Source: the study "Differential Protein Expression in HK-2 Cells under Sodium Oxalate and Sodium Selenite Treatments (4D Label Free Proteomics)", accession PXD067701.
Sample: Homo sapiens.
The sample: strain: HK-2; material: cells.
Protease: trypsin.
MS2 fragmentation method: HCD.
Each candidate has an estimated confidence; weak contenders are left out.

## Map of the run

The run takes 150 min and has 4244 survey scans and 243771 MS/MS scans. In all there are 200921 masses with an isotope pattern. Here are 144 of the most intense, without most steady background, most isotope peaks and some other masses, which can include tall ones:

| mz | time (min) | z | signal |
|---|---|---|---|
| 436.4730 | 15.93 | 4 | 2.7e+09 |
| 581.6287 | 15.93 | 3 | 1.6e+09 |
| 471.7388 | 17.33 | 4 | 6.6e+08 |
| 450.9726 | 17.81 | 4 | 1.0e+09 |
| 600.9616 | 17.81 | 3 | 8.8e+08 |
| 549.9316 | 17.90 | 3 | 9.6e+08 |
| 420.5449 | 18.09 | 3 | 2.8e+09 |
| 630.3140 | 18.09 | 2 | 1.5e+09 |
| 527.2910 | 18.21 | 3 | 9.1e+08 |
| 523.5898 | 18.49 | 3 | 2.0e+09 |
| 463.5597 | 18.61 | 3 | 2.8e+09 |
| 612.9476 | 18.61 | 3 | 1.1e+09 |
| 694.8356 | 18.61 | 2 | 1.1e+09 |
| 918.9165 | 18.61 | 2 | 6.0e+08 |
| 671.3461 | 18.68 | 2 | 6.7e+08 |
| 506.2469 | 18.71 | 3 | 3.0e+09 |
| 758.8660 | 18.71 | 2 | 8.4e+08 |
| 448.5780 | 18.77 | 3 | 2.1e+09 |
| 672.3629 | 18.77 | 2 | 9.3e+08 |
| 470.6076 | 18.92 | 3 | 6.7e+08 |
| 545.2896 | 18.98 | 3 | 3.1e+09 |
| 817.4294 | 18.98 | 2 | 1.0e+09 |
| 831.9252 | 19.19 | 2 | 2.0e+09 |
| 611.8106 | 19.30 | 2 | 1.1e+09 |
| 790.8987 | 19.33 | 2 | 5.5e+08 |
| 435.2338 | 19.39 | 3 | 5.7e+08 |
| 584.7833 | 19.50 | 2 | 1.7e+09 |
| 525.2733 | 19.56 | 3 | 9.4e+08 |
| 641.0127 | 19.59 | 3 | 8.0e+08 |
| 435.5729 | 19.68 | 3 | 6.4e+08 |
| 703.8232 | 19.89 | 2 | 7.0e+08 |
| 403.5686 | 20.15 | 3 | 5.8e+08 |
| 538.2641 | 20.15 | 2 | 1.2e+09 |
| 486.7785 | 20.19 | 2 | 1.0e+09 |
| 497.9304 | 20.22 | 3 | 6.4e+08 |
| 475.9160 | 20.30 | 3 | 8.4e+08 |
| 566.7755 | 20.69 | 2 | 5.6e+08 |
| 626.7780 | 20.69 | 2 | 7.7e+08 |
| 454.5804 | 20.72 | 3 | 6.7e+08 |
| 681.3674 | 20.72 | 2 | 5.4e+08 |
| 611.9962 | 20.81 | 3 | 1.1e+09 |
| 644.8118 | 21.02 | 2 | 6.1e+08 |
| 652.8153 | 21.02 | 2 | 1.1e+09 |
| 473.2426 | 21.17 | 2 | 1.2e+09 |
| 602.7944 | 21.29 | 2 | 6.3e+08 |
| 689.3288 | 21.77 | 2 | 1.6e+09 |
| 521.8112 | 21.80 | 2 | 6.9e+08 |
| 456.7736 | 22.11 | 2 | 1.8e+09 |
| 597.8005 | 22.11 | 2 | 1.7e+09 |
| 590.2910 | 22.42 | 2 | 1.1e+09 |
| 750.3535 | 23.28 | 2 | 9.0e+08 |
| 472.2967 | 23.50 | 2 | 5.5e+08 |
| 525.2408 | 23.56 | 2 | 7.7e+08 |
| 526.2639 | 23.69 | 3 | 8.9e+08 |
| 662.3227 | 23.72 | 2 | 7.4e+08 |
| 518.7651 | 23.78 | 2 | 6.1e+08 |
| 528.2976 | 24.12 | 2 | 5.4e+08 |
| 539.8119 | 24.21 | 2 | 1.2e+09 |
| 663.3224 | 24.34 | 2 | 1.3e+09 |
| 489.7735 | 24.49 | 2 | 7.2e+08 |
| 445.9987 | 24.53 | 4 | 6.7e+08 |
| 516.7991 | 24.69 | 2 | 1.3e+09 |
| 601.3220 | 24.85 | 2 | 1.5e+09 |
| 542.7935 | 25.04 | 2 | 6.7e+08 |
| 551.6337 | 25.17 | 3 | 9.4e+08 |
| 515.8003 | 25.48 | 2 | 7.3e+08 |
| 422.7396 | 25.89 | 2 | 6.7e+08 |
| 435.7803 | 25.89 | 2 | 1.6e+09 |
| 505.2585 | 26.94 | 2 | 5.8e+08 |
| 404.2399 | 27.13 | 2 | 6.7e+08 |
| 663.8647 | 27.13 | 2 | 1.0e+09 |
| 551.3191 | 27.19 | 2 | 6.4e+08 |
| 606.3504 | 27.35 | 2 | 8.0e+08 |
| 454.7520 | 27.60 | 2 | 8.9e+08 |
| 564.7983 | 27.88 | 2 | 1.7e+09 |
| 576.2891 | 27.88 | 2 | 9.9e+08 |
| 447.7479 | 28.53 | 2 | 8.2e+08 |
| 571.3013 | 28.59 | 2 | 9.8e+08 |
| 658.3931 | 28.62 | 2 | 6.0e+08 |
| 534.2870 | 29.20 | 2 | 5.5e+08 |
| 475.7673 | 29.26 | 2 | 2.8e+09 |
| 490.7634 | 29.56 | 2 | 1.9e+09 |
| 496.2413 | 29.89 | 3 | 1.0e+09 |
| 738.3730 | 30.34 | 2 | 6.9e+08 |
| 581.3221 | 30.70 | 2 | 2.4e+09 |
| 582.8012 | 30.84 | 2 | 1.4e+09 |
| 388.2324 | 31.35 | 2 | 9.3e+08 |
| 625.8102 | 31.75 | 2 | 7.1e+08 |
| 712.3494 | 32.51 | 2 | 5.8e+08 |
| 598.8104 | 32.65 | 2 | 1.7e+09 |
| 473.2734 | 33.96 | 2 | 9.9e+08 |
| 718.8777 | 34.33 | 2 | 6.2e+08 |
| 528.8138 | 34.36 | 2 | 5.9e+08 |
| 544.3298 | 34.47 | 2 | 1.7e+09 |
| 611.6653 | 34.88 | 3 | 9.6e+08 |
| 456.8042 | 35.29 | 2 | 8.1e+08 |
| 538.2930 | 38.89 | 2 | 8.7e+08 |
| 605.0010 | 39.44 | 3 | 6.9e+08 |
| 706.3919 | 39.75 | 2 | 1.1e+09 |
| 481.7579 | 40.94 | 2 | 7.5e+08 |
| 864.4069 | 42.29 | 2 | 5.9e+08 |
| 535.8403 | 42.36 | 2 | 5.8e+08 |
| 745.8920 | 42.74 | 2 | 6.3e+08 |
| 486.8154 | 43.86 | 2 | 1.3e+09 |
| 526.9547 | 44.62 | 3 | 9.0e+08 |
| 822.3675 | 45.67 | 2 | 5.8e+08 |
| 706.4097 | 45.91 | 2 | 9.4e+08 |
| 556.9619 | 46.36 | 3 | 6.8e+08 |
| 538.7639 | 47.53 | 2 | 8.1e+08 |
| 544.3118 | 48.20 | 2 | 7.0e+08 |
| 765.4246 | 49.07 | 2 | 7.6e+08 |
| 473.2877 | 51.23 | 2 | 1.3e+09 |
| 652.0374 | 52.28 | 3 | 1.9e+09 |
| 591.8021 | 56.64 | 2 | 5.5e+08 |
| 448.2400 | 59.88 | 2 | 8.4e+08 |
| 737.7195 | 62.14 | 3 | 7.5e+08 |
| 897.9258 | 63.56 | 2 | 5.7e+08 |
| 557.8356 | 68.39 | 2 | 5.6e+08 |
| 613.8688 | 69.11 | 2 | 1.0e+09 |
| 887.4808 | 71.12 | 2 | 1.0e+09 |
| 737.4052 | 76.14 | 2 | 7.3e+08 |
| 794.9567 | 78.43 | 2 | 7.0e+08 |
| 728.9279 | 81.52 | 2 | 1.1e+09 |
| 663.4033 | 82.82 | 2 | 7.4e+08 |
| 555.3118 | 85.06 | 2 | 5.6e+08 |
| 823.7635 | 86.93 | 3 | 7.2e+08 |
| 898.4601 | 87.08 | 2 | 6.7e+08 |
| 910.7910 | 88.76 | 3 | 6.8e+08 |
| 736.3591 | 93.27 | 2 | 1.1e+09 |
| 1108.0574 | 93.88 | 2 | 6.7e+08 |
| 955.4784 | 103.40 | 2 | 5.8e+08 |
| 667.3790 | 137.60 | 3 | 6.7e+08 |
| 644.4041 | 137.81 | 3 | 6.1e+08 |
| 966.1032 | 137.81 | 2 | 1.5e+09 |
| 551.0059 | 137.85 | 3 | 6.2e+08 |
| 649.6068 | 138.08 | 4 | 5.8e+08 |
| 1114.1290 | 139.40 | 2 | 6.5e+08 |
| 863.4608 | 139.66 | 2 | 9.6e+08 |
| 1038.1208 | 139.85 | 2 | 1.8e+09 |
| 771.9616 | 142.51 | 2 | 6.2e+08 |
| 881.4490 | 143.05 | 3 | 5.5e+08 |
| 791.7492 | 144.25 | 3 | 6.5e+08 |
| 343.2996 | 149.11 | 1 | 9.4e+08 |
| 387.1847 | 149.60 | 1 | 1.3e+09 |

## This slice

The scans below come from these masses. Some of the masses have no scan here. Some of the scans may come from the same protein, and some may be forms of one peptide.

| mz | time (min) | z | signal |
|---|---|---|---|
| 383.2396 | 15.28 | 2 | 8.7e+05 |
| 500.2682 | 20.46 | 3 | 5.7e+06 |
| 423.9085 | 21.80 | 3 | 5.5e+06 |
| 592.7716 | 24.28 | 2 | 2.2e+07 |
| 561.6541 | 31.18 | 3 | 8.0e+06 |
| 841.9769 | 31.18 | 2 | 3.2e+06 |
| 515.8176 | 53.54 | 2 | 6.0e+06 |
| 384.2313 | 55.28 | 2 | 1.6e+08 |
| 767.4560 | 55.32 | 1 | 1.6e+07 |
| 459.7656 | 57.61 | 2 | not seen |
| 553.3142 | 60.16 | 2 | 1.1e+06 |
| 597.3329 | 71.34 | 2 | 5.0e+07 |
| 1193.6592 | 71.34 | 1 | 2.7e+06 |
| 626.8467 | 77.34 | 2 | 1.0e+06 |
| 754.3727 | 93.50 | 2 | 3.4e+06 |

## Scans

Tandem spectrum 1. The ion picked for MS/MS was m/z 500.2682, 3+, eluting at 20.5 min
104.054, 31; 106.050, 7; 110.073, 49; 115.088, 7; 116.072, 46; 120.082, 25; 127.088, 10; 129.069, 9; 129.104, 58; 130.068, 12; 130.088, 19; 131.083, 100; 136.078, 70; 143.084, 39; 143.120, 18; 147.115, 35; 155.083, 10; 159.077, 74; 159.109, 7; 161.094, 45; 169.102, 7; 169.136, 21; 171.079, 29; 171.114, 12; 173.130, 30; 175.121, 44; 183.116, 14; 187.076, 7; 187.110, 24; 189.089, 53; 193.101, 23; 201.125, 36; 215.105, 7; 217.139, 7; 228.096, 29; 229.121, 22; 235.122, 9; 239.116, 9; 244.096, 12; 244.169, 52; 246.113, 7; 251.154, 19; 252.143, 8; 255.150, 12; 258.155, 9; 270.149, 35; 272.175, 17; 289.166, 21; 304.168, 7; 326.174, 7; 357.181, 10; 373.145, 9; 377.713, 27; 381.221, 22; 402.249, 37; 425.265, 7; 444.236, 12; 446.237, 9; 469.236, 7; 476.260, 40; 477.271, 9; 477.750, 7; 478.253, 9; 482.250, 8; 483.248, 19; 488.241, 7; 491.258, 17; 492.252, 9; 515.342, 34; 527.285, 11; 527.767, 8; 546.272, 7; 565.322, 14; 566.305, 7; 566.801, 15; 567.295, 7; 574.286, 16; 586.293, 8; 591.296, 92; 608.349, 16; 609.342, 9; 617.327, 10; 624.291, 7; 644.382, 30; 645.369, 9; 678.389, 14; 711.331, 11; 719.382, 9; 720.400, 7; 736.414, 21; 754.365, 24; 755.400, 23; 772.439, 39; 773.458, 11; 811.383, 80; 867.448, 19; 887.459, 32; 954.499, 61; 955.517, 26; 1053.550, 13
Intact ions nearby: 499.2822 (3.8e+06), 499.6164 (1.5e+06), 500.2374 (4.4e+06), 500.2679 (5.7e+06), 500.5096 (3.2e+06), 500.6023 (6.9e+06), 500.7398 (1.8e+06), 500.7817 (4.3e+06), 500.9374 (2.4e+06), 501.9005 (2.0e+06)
Peptide matches:
1. SAVSTVSMQNIHPK | 99%
Source protein: Sodium/hydrogen exchanger 1 (SLC9A1, P19634)
Fragment assignments: y1 147.115; y2 244.169; y3 381.221; y5 608.349; y6 736.414; y7 867.448; y8 954.499; y8^2 477.750; y9 1053.550; y9^2 527.285; b2 159.077; y1-18 129.104; y1-17 130.088; y6-17 719.382; y8-17^2 469.236; a2 131.083; imm(M) 104.054; imm(H) 110.073; y8^2 M+1 478.253

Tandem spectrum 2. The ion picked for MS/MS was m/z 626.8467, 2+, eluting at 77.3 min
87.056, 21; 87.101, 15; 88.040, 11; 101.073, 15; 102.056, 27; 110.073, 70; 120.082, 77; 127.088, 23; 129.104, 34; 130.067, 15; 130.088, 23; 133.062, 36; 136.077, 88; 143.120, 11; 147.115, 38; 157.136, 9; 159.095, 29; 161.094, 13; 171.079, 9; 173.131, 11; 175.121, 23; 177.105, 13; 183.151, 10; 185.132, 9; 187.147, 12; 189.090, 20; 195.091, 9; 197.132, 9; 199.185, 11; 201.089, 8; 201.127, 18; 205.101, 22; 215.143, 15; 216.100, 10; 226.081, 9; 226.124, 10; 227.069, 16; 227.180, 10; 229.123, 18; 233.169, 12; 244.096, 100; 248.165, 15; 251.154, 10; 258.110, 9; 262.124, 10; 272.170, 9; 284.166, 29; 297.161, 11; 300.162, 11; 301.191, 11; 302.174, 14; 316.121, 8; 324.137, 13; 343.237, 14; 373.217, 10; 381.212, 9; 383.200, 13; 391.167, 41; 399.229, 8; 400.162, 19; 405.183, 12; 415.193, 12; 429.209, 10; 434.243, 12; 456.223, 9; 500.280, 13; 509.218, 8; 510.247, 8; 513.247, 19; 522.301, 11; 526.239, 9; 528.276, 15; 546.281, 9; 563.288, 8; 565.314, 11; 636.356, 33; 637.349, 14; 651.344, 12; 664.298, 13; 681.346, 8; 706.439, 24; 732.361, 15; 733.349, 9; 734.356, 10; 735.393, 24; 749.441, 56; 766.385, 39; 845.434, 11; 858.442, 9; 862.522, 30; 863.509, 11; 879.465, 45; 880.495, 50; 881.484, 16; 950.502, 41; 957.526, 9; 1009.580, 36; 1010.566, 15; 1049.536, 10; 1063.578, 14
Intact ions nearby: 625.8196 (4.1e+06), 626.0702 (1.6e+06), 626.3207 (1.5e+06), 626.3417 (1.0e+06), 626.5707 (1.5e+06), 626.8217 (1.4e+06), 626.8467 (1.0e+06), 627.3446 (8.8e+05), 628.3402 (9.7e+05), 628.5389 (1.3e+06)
Peptide matches:
1. DQFIIAYGGLR | 99%
Source protein: Sodium/hydrogen exchanger 1 (SLC9A1, P19634) (or a close relative)
Fragment assignments: y1 175.121; y5 565.314; y6 636.356; y7 749.441; y8 862.522; b2 244.096; b3 391.167; b2-18 226.081; b2-17 227.069; a1 88.040; a2 216.100; imm(Q) 101.073; imm(F) 120.082; imm(Y) 136.077
Probably co-isolated: TSLALDESLFR, 2+, precursor 626.34. Ions: b2 189.090; b3 302.174; y6 766.385; y7 879.465; y8 950.502

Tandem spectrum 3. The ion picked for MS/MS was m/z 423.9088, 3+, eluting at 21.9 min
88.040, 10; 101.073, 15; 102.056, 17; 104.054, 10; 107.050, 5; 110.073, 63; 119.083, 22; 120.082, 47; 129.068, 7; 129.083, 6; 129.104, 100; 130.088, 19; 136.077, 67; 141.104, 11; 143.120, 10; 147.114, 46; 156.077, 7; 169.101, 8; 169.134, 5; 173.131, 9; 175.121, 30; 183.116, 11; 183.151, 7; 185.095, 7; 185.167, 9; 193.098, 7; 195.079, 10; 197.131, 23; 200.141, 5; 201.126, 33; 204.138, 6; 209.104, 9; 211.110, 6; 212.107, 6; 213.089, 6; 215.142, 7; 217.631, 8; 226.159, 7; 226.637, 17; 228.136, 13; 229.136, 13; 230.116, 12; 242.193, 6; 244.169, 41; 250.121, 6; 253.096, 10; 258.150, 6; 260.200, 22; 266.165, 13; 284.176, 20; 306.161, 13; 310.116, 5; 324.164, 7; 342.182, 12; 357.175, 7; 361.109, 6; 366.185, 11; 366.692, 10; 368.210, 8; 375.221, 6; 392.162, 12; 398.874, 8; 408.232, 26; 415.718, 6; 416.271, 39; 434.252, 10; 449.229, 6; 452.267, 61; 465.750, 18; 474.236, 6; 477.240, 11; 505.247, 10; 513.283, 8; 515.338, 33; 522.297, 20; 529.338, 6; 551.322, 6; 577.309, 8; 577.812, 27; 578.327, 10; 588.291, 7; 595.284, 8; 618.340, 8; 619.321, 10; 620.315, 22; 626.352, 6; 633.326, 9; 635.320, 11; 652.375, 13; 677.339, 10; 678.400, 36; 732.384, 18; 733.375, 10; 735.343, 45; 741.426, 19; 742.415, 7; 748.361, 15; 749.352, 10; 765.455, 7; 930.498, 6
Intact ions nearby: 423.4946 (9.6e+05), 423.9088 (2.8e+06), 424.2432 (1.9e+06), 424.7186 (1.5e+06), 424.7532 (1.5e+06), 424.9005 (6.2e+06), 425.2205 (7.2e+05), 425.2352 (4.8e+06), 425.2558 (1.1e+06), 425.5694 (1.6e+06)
Peptide matches:
1. INNYLTVPAHK | 99%
Source protein: Sodium/hydrogen exchanger 1 (SLC9A1, P19634)
Fragment assignments: y1 147.114; y2 284.176; y4 452.267; y4^2 226.637; y6 652.375; b2 228.136; b3 342.182; b4 505.247; b5 618.340; y1-18 129.104; y1-17 130.088; y2-18 266.165; y4-18 434.252; y9-17^2 513.283; b2-17 211.110; b3-18 324.164; a2 200.141; internal-PAH 306.161; internal-NNY 392.162; imm(H) 110.073; imm(Y) 136.077

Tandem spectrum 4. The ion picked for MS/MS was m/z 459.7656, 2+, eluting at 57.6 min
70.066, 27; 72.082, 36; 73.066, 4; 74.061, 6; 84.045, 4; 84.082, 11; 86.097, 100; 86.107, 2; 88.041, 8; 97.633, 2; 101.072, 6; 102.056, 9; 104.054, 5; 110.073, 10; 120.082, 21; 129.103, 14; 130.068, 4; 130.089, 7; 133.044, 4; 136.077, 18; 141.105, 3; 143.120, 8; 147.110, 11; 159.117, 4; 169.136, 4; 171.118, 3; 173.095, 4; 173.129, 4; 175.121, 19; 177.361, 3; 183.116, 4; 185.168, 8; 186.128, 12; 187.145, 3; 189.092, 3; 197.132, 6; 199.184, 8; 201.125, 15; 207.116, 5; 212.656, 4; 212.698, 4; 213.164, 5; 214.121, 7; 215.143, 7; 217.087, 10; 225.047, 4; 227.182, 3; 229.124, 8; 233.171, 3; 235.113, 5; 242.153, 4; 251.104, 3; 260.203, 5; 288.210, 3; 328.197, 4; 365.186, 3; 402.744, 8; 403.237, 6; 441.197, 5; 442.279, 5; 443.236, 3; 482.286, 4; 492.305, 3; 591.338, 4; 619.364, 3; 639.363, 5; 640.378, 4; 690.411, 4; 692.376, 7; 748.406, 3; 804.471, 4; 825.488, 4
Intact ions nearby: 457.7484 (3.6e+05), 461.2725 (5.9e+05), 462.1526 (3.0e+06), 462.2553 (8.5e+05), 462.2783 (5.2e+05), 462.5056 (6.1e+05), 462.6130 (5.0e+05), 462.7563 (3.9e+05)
Peptide matches: none found

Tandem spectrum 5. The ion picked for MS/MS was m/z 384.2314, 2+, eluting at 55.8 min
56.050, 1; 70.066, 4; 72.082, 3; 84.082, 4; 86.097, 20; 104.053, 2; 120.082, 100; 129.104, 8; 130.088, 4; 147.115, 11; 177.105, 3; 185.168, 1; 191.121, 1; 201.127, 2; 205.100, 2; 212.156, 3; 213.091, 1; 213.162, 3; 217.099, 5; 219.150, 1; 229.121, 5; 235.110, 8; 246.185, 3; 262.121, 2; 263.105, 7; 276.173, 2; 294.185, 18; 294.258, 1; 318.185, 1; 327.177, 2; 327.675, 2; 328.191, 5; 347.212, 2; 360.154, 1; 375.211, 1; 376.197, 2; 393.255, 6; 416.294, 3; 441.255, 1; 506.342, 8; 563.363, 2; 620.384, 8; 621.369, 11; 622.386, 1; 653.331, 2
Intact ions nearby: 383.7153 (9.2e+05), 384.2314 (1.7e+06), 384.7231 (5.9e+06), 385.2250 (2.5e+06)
Peptide matches:
1. FGGLVFK | 99%
Source protein: Transmembrane protein 50A (TMEM50A, O95807)
Fragment assignments: y1 147.115; y2 294.185; y3 393.255; y4 506.342; y5 563.363; y6 620.384; b2 205.100; b3 262.121; b4 375.211; y1-18 129.104; y1-17 130.088; y2-18 276.173; a2 177.105; a4 347.212; internal-LV-28 185.168; internal-LV 213.162; imm(V) 72.082; imm(K-17) 84.082; imm(L/I) 86.097; imm(F) 120.082

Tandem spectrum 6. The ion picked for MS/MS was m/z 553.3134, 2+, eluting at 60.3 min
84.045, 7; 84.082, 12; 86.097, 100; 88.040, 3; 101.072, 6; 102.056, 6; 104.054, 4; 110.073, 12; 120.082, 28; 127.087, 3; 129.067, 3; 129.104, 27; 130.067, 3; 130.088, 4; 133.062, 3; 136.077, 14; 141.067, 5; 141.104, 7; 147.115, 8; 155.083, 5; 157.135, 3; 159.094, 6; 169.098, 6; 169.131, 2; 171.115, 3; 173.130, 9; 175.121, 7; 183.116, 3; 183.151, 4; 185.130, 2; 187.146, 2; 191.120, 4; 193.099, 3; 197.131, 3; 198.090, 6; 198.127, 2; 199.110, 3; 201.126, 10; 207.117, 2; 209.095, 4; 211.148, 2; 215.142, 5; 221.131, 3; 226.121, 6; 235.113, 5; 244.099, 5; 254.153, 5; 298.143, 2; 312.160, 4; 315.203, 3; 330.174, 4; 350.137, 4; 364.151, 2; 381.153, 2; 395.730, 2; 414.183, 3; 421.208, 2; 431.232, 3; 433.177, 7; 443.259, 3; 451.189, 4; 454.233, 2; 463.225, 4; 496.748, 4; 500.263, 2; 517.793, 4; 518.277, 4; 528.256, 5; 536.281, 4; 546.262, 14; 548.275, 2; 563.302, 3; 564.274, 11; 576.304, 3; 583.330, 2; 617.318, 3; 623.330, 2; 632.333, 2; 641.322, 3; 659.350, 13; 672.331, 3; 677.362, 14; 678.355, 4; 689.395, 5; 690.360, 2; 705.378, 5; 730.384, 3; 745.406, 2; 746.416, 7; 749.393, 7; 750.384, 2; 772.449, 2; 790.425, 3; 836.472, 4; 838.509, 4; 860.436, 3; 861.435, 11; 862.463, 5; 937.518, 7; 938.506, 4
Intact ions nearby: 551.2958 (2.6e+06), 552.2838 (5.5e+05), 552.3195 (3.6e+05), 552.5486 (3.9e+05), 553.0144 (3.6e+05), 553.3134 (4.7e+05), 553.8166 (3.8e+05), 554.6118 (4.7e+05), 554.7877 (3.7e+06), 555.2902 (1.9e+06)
Peptide matches:
1. APTFINFPAK | 85%
Source protein: Dolichyl-diphosphooligosaccharide--protein glycosyltransferase subunit MAGT1 (MAGT1, Q9H0U3)
Fragment assignments: y1 147.115; y3 315.203; y5 576.304; y6 689.395; y7 836.472; y8 937.518; y9^2 517.793; b2 169.098; y1-18 129.104; y1-17 130.088; y2-17 201.126; a2 141.104; imm(K-17) 84.082; imm(L/I) 86.097; imm(F) 120.082

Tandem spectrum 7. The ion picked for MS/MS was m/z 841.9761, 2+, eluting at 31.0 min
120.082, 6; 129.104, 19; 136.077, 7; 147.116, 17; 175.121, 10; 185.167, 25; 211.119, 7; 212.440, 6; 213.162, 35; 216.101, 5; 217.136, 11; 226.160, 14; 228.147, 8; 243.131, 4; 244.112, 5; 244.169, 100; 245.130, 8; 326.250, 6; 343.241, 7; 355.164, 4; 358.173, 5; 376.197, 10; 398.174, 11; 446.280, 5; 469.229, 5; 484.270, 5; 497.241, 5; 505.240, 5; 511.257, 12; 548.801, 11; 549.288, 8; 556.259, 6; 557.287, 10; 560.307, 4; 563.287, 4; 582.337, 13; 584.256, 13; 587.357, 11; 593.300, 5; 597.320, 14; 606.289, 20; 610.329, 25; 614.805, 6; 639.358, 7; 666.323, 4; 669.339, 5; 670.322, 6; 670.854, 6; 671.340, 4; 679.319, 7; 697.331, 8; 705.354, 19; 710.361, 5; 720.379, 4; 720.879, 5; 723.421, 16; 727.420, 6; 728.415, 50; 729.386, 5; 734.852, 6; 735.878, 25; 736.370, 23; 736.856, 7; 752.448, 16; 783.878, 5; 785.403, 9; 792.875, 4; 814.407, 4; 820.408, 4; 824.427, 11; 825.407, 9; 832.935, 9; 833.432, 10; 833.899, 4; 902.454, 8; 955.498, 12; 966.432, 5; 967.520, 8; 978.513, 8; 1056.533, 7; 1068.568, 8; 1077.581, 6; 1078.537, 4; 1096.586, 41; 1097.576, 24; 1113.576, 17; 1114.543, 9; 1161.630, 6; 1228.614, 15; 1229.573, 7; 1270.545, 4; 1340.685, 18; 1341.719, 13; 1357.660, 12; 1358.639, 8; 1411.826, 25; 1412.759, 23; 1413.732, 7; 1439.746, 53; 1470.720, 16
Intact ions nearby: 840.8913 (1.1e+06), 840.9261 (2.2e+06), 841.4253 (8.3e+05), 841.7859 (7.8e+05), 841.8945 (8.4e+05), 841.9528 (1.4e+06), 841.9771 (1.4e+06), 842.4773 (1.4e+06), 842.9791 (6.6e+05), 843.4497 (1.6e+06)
Peptide matches:
1. ARPNTVISQEPFVPK | 99%
Source protein: Targeting protein for Xklp2 (TPX2, Q9ULW0)
Fragment assignments: y2 244.169; y3 343.241; y5 587.357; b2 228.147; b6 639.358; b7 752.448; b9 967.520; b9^2 484.270; b10 1096.586; b10^2 548.801; b11^2 597.320; b12 1340.685; b12^2 670.854; b13 1439.746; b13^2 720.379; y1-18 129.104; y12-17 1341.719; b2-17 211.119; internal-QEP 355.164; imm(F) 120.082; b13^2 M+1 720.879

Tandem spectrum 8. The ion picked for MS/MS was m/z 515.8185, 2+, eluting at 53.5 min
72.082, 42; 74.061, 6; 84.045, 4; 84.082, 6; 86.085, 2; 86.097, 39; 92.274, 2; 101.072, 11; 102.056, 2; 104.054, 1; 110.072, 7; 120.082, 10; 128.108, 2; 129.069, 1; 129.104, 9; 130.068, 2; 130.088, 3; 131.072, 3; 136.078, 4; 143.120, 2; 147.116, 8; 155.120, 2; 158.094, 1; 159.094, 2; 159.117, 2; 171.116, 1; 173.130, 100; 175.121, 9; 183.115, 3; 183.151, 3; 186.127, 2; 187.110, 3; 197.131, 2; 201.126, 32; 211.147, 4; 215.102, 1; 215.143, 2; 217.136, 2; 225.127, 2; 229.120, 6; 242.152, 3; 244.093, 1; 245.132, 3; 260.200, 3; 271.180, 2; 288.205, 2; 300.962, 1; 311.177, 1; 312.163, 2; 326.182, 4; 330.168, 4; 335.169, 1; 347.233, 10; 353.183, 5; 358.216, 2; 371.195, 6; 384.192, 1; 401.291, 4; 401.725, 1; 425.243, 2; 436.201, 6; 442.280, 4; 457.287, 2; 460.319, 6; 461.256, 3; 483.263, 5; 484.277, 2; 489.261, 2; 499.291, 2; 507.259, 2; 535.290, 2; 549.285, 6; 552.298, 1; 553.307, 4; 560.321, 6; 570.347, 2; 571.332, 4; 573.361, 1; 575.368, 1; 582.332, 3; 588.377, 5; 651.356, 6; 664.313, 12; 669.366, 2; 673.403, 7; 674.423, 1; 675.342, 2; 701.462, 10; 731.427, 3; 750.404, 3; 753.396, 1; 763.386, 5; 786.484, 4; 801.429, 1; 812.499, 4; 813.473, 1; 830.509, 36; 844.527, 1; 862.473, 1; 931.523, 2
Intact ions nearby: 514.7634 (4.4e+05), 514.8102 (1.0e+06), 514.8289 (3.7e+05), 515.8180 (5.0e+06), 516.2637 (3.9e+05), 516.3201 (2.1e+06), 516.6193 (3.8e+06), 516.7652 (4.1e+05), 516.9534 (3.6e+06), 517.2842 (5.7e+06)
Peptide matches:
1. TVELQISLK | 99%
Source protein: Large ribosomal subunit protein uL1 (RPL10A, P62906)
Fragment assignments: y1 147.116; y2 260.200; y3 347.233; y4 460.319; y5 588.377; y6 701.462; y7 830.509; b2 201.126; b3 330.168; y1-18 129.104; y1-17 130.088; y7-18 812.499; y7-17 813.473; b2-18 183.115; b3-18 312.163; b4-18 425.243; b5-18 553.307; a1 74.061; a2 173.130; internal-VE 229.120; internal-LQ 242.152; internal-ELQ-18 353.183; internal-ELQ 371.195; imm(V) 72.082; imm(E-18) 84.045; imm(K-17) 84.082; imm(L/I) 86.097; imm(Q) 101.072; imm(E) 102.056

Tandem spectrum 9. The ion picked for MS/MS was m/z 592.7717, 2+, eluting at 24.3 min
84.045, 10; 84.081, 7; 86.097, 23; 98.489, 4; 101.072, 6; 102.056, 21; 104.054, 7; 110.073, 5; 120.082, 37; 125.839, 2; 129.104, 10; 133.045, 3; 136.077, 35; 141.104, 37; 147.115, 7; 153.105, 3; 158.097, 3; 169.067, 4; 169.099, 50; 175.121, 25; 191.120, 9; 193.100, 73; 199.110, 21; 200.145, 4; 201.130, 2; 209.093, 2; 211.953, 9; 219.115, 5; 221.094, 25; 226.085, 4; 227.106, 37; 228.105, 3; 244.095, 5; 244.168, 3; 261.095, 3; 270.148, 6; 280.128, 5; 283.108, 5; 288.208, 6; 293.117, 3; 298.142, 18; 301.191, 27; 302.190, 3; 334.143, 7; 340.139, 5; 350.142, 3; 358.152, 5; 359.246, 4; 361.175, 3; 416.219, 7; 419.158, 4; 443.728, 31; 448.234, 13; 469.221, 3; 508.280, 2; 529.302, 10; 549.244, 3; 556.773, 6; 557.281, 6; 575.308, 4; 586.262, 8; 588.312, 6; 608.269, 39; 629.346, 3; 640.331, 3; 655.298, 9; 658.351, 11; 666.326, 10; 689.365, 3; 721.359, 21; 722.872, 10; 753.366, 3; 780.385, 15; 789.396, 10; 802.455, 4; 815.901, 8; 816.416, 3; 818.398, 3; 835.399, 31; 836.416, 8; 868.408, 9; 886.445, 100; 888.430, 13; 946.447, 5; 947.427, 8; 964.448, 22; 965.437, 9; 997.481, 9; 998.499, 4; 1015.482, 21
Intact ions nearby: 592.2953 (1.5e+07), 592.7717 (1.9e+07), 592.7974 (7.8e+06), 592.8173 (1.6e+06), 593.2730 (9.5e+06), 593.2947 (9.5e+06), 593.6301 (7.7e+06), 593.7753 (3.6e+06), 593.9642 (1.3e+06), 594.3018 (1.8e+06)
Peptide matches:
1. GYENLC[Carbamidomethyl]C[Carbamidomethyl]LR | 99%
Source protein: Protein BUD31 homolog (BUD31, P41223)
Fragment assignments: y1 175.121; y2 288.208; y3 448.234; y4 608.269; y5 721.359; y5^2 361.175; y6 835.399; y7 964.448; b2 221.094; b3 350.142; y7-18 946.447; y7-17 947.427; a2 193.100; imm(E-18) 84.045; imm(L/I) 86.097; imm(E) 102.056; imm(C(cam)) 133.045; imm(Y) 136.077

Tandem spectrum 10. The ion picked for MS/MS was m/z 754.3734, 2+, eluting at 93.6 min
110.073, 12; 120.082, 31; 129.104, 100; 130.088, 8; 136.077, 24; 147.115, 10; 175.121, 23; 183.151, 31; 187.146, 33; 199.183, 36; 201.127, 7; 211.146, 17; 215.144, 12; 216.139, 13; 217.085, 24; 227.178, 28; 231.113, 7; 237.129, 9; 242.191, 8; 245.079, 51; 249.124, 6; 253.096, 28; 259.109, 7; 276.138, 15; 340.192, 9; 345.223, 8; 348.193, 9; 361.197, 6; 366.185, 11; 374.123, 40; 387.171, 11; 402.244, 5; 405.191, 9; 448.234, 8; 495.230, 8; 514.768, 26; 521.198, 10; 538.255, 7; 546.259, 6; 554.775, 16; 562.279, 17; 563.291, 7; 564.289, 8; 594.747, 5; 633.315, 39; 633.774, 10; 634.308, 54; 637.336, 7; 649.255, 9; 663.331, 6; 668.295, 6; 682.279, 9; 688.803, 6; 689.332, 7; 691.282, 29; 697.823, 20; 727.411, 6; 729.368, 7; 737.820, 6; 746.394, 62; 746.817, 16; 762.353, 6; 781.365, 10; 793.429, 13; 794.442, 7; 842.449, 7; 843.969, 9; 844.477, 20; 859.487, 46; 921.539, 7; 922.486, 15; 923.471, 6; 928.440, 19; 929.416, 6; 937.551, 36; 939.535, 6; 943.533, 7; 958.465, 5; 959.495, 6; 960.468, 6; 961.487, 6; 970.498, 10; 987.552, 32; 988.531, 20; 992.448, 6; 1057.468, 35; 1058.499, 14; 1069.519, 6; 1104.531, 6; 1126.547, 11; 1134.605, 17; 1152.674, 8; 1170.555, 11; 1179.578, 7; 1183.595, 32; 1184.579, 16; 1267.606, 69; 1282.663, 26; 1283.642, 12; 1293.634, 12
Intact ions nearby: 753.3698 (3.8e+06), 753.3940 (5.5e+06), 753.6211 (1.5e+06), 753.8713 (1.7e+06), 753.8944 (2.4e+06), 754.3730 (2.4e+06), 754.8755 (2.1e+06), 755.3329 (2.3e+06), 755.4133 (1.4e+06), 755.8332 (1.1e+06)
Peptide matches:
1. DEEFQILANSWR | 99%
Source protein: Dolichyl-diphosphooligosaccharide--protein glycosyltransferase subunit MAGT1 (MAGT1, Q9H0U3)
Fragment assignments: y1 175.121; y2 361.197; y3 448.234; y4 562.279; y5 633.315; y6 746.394; y7 859.487; y8 987.552; y9 1134.605; b2 245.079; b3 374.123; b4 521.198; b5 649.255; b6 762.353; y6-17 729.368; y7-17 842.449; b8-18 928.440; a2 217.085; imm(F) 120.082

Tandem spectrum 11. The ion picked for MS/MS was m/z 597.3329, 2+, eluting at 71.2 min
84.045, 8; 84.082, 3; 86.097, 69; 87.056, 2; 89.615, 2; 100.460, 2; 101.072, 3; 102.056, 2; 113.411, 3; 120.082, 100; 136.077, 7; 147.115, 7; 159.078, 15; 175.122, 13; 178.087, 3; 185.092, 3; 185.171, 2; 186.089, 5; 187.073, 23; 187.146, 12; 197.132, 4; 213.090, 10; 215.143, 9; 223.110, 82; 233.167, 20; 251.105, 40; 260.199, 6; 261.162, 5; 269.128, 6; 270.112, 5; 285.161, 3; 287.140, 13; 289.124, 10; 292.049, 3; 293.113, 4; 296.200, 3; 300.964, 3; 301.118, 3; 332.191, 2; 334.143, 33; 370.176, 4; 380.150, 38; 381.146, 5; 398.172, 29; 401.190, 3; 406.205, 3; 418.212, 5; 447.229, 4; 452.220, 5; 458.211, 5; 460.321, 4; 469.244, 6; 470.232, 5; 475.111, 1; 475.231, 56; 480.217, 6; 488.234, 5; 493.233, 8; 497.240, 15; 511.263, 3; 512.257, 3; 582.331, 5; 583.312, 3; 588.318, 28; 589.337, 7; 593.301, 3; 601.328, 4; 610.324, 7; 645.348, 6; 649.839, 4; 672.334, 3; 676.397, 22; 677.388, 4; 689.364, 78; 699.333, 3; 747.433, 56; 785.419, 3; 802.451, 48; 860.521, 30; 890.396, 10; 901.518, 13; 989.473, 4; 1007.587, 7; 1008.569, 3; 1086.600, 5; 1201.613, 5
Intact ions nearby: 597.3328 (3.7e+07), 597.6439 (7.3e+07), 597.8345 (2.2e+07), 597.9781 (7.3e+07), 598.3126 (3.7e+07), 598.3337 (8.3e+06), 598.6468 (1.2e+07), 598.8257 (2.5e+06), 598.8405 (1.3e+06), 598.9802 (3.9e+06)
Peptide matches:
1. DAFLASESLIK | 99%
Source protein: Large ribosomal subunit protein uL1 (RPL10A, P62906)
Fragment assignments: y1 147.115; y2 260.199; y4 460.321; y6 676.397; y7 747.433; y8 860.521; y9 1007.587; b2 187.073; b3 334.143; b4 447.229; a2 159.078; precursor-18^2 588.318; imm(E-18) 84.045; imm(K-17) 84.082; imm(L/I) 86.097; imm(E) 102.056; imm(F) 120.082

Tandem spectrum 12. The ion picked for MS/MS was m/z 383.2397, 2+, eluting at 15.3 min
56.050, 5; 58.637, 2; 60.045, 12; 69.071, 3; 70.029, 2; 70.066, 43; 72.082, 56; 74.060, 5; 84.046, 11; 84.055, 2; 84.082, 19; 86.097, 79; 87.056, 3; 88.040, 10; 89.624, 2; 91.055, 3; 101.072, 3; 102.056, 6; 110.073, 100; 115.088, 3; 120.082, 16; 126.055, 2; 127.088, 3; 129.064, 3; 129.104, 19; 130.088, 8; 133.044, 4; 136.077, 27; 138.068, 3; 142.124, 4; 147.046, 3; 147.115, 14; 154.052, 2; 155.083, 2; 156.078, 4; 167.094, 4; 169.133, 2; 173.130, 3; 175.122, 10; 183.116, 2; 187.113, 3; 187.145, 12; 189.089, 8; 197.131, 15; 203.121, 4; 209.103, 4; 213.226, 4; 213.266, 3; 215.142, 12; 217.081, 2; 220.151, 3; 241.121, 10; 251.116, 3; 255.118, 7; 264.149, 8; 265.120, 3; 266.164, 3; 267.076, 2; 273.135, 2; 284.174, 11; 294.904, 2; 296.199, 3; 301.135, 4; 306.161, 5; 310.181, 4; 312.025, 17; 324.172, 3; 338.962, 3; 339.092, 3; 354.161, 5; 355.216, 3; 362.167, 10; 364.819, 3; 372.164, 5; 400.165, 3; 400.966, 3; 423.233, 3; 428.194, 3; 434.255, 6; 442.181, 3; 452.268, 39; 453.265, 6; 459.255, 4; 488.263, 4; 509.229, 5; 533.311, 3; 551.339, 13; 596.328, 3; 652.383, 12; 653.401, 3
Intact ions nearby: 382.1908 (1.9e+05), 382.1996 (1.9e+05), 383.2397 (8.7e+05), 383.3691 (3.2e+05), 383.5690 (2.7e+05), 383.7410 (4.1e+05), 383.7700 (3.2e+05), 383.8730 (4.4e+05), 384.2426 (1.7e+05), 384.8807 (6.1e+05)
Compared with scan 3, this peptide measures about 504.24 Da lighter. The peaks in common include scan 3's y1, y2, y4 and y6.
Peptide matches:
1. LTVPAHK | 99%
Source protein: Sodium/hydrogen exchanger 1 (SLC9A1, P19634)
Fragment assignments: y1 147.115; y2 284.174; y3 355.216; y4 452.268; y5 551.339; y6 652.383; b2 215.142; b6^2 310.181; y1-18 129.104; y1-17 130.088; y2-18 266.164; y4-18 434.255; b2-18 197.131; b3-18 296.199; a2 187.145; internal-PAH 306.161; imm(P) 70.066; imm(V) 72.082; imm(T) 74.060; imm(K-17) 84.082; imm(L/I) 86.097; imm(H) 110.073

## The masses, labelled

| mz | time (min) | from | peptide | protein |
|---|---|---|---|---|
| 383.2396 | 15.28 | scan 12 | LTVPAHK | SLC9A1 |
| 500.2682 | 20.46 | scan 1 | SAVSTVSMQNIHPK | SLC9A1 |
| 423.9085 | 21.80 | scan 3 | INNYLTVPAHK | SLC9A1 |
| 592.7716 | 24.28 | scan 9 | GYENLC[Carbamidomethyl]C[Carbamidomethyl]LR | BUD31 |
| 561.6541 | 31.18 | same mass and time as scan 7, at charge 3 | ARPNTVISQEPFVPK | TPX2 |
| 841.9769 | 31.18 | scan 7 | ARPNTVISQEPFVPK | TPX2 |
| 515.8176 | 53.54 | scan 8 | TVELQISLK | RPL10A |
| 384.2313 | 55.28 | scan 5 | FGGLVFK | TMEM50A |
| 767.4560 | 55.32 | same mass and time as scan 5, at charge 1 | FGGLVFK | TMEM50A |
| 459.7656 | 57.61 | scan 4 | unassigned | - |
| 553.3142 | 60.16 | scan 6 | APTFINFPAK | MAGT1 |
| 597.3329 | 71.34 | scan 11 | DAFLASESLIK | RPL10A |
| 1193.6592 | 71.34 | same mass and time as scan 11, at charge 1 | DAFLASESLIK | RPL10A |
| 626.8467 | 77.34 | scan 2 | DQFIIAYGGLR | SLC9A1 (or a close relative) |
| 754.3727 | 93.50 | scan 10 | DEEFQILANSWR | MAGT1 |

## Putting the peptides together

- Scans 1, 2, 3 and 12: 4 peptides of Sodium/hydrogen exchanger 1 (SLC9A1, P19634). These scans cover residues 448-458, 599-612 and 680-690 of its 815 residues. 1 of the peptides could also come from a close relative.
- Scans 6 and 10: 2 peptides of Dolichyl-diphosphooligosaccharide--protein glycosyltransferase subunit MAGT1 (MAGT1, Q9H0U3). These scans cover residues 94-105 and 136-145 of its 335 residues.
- Scans 8 and 11: 2 peptides of Large ribosomal subunit protein uL1 (RPL10A, P62906). These scans cover residues 31-39 and 108-118 of its 217 residues.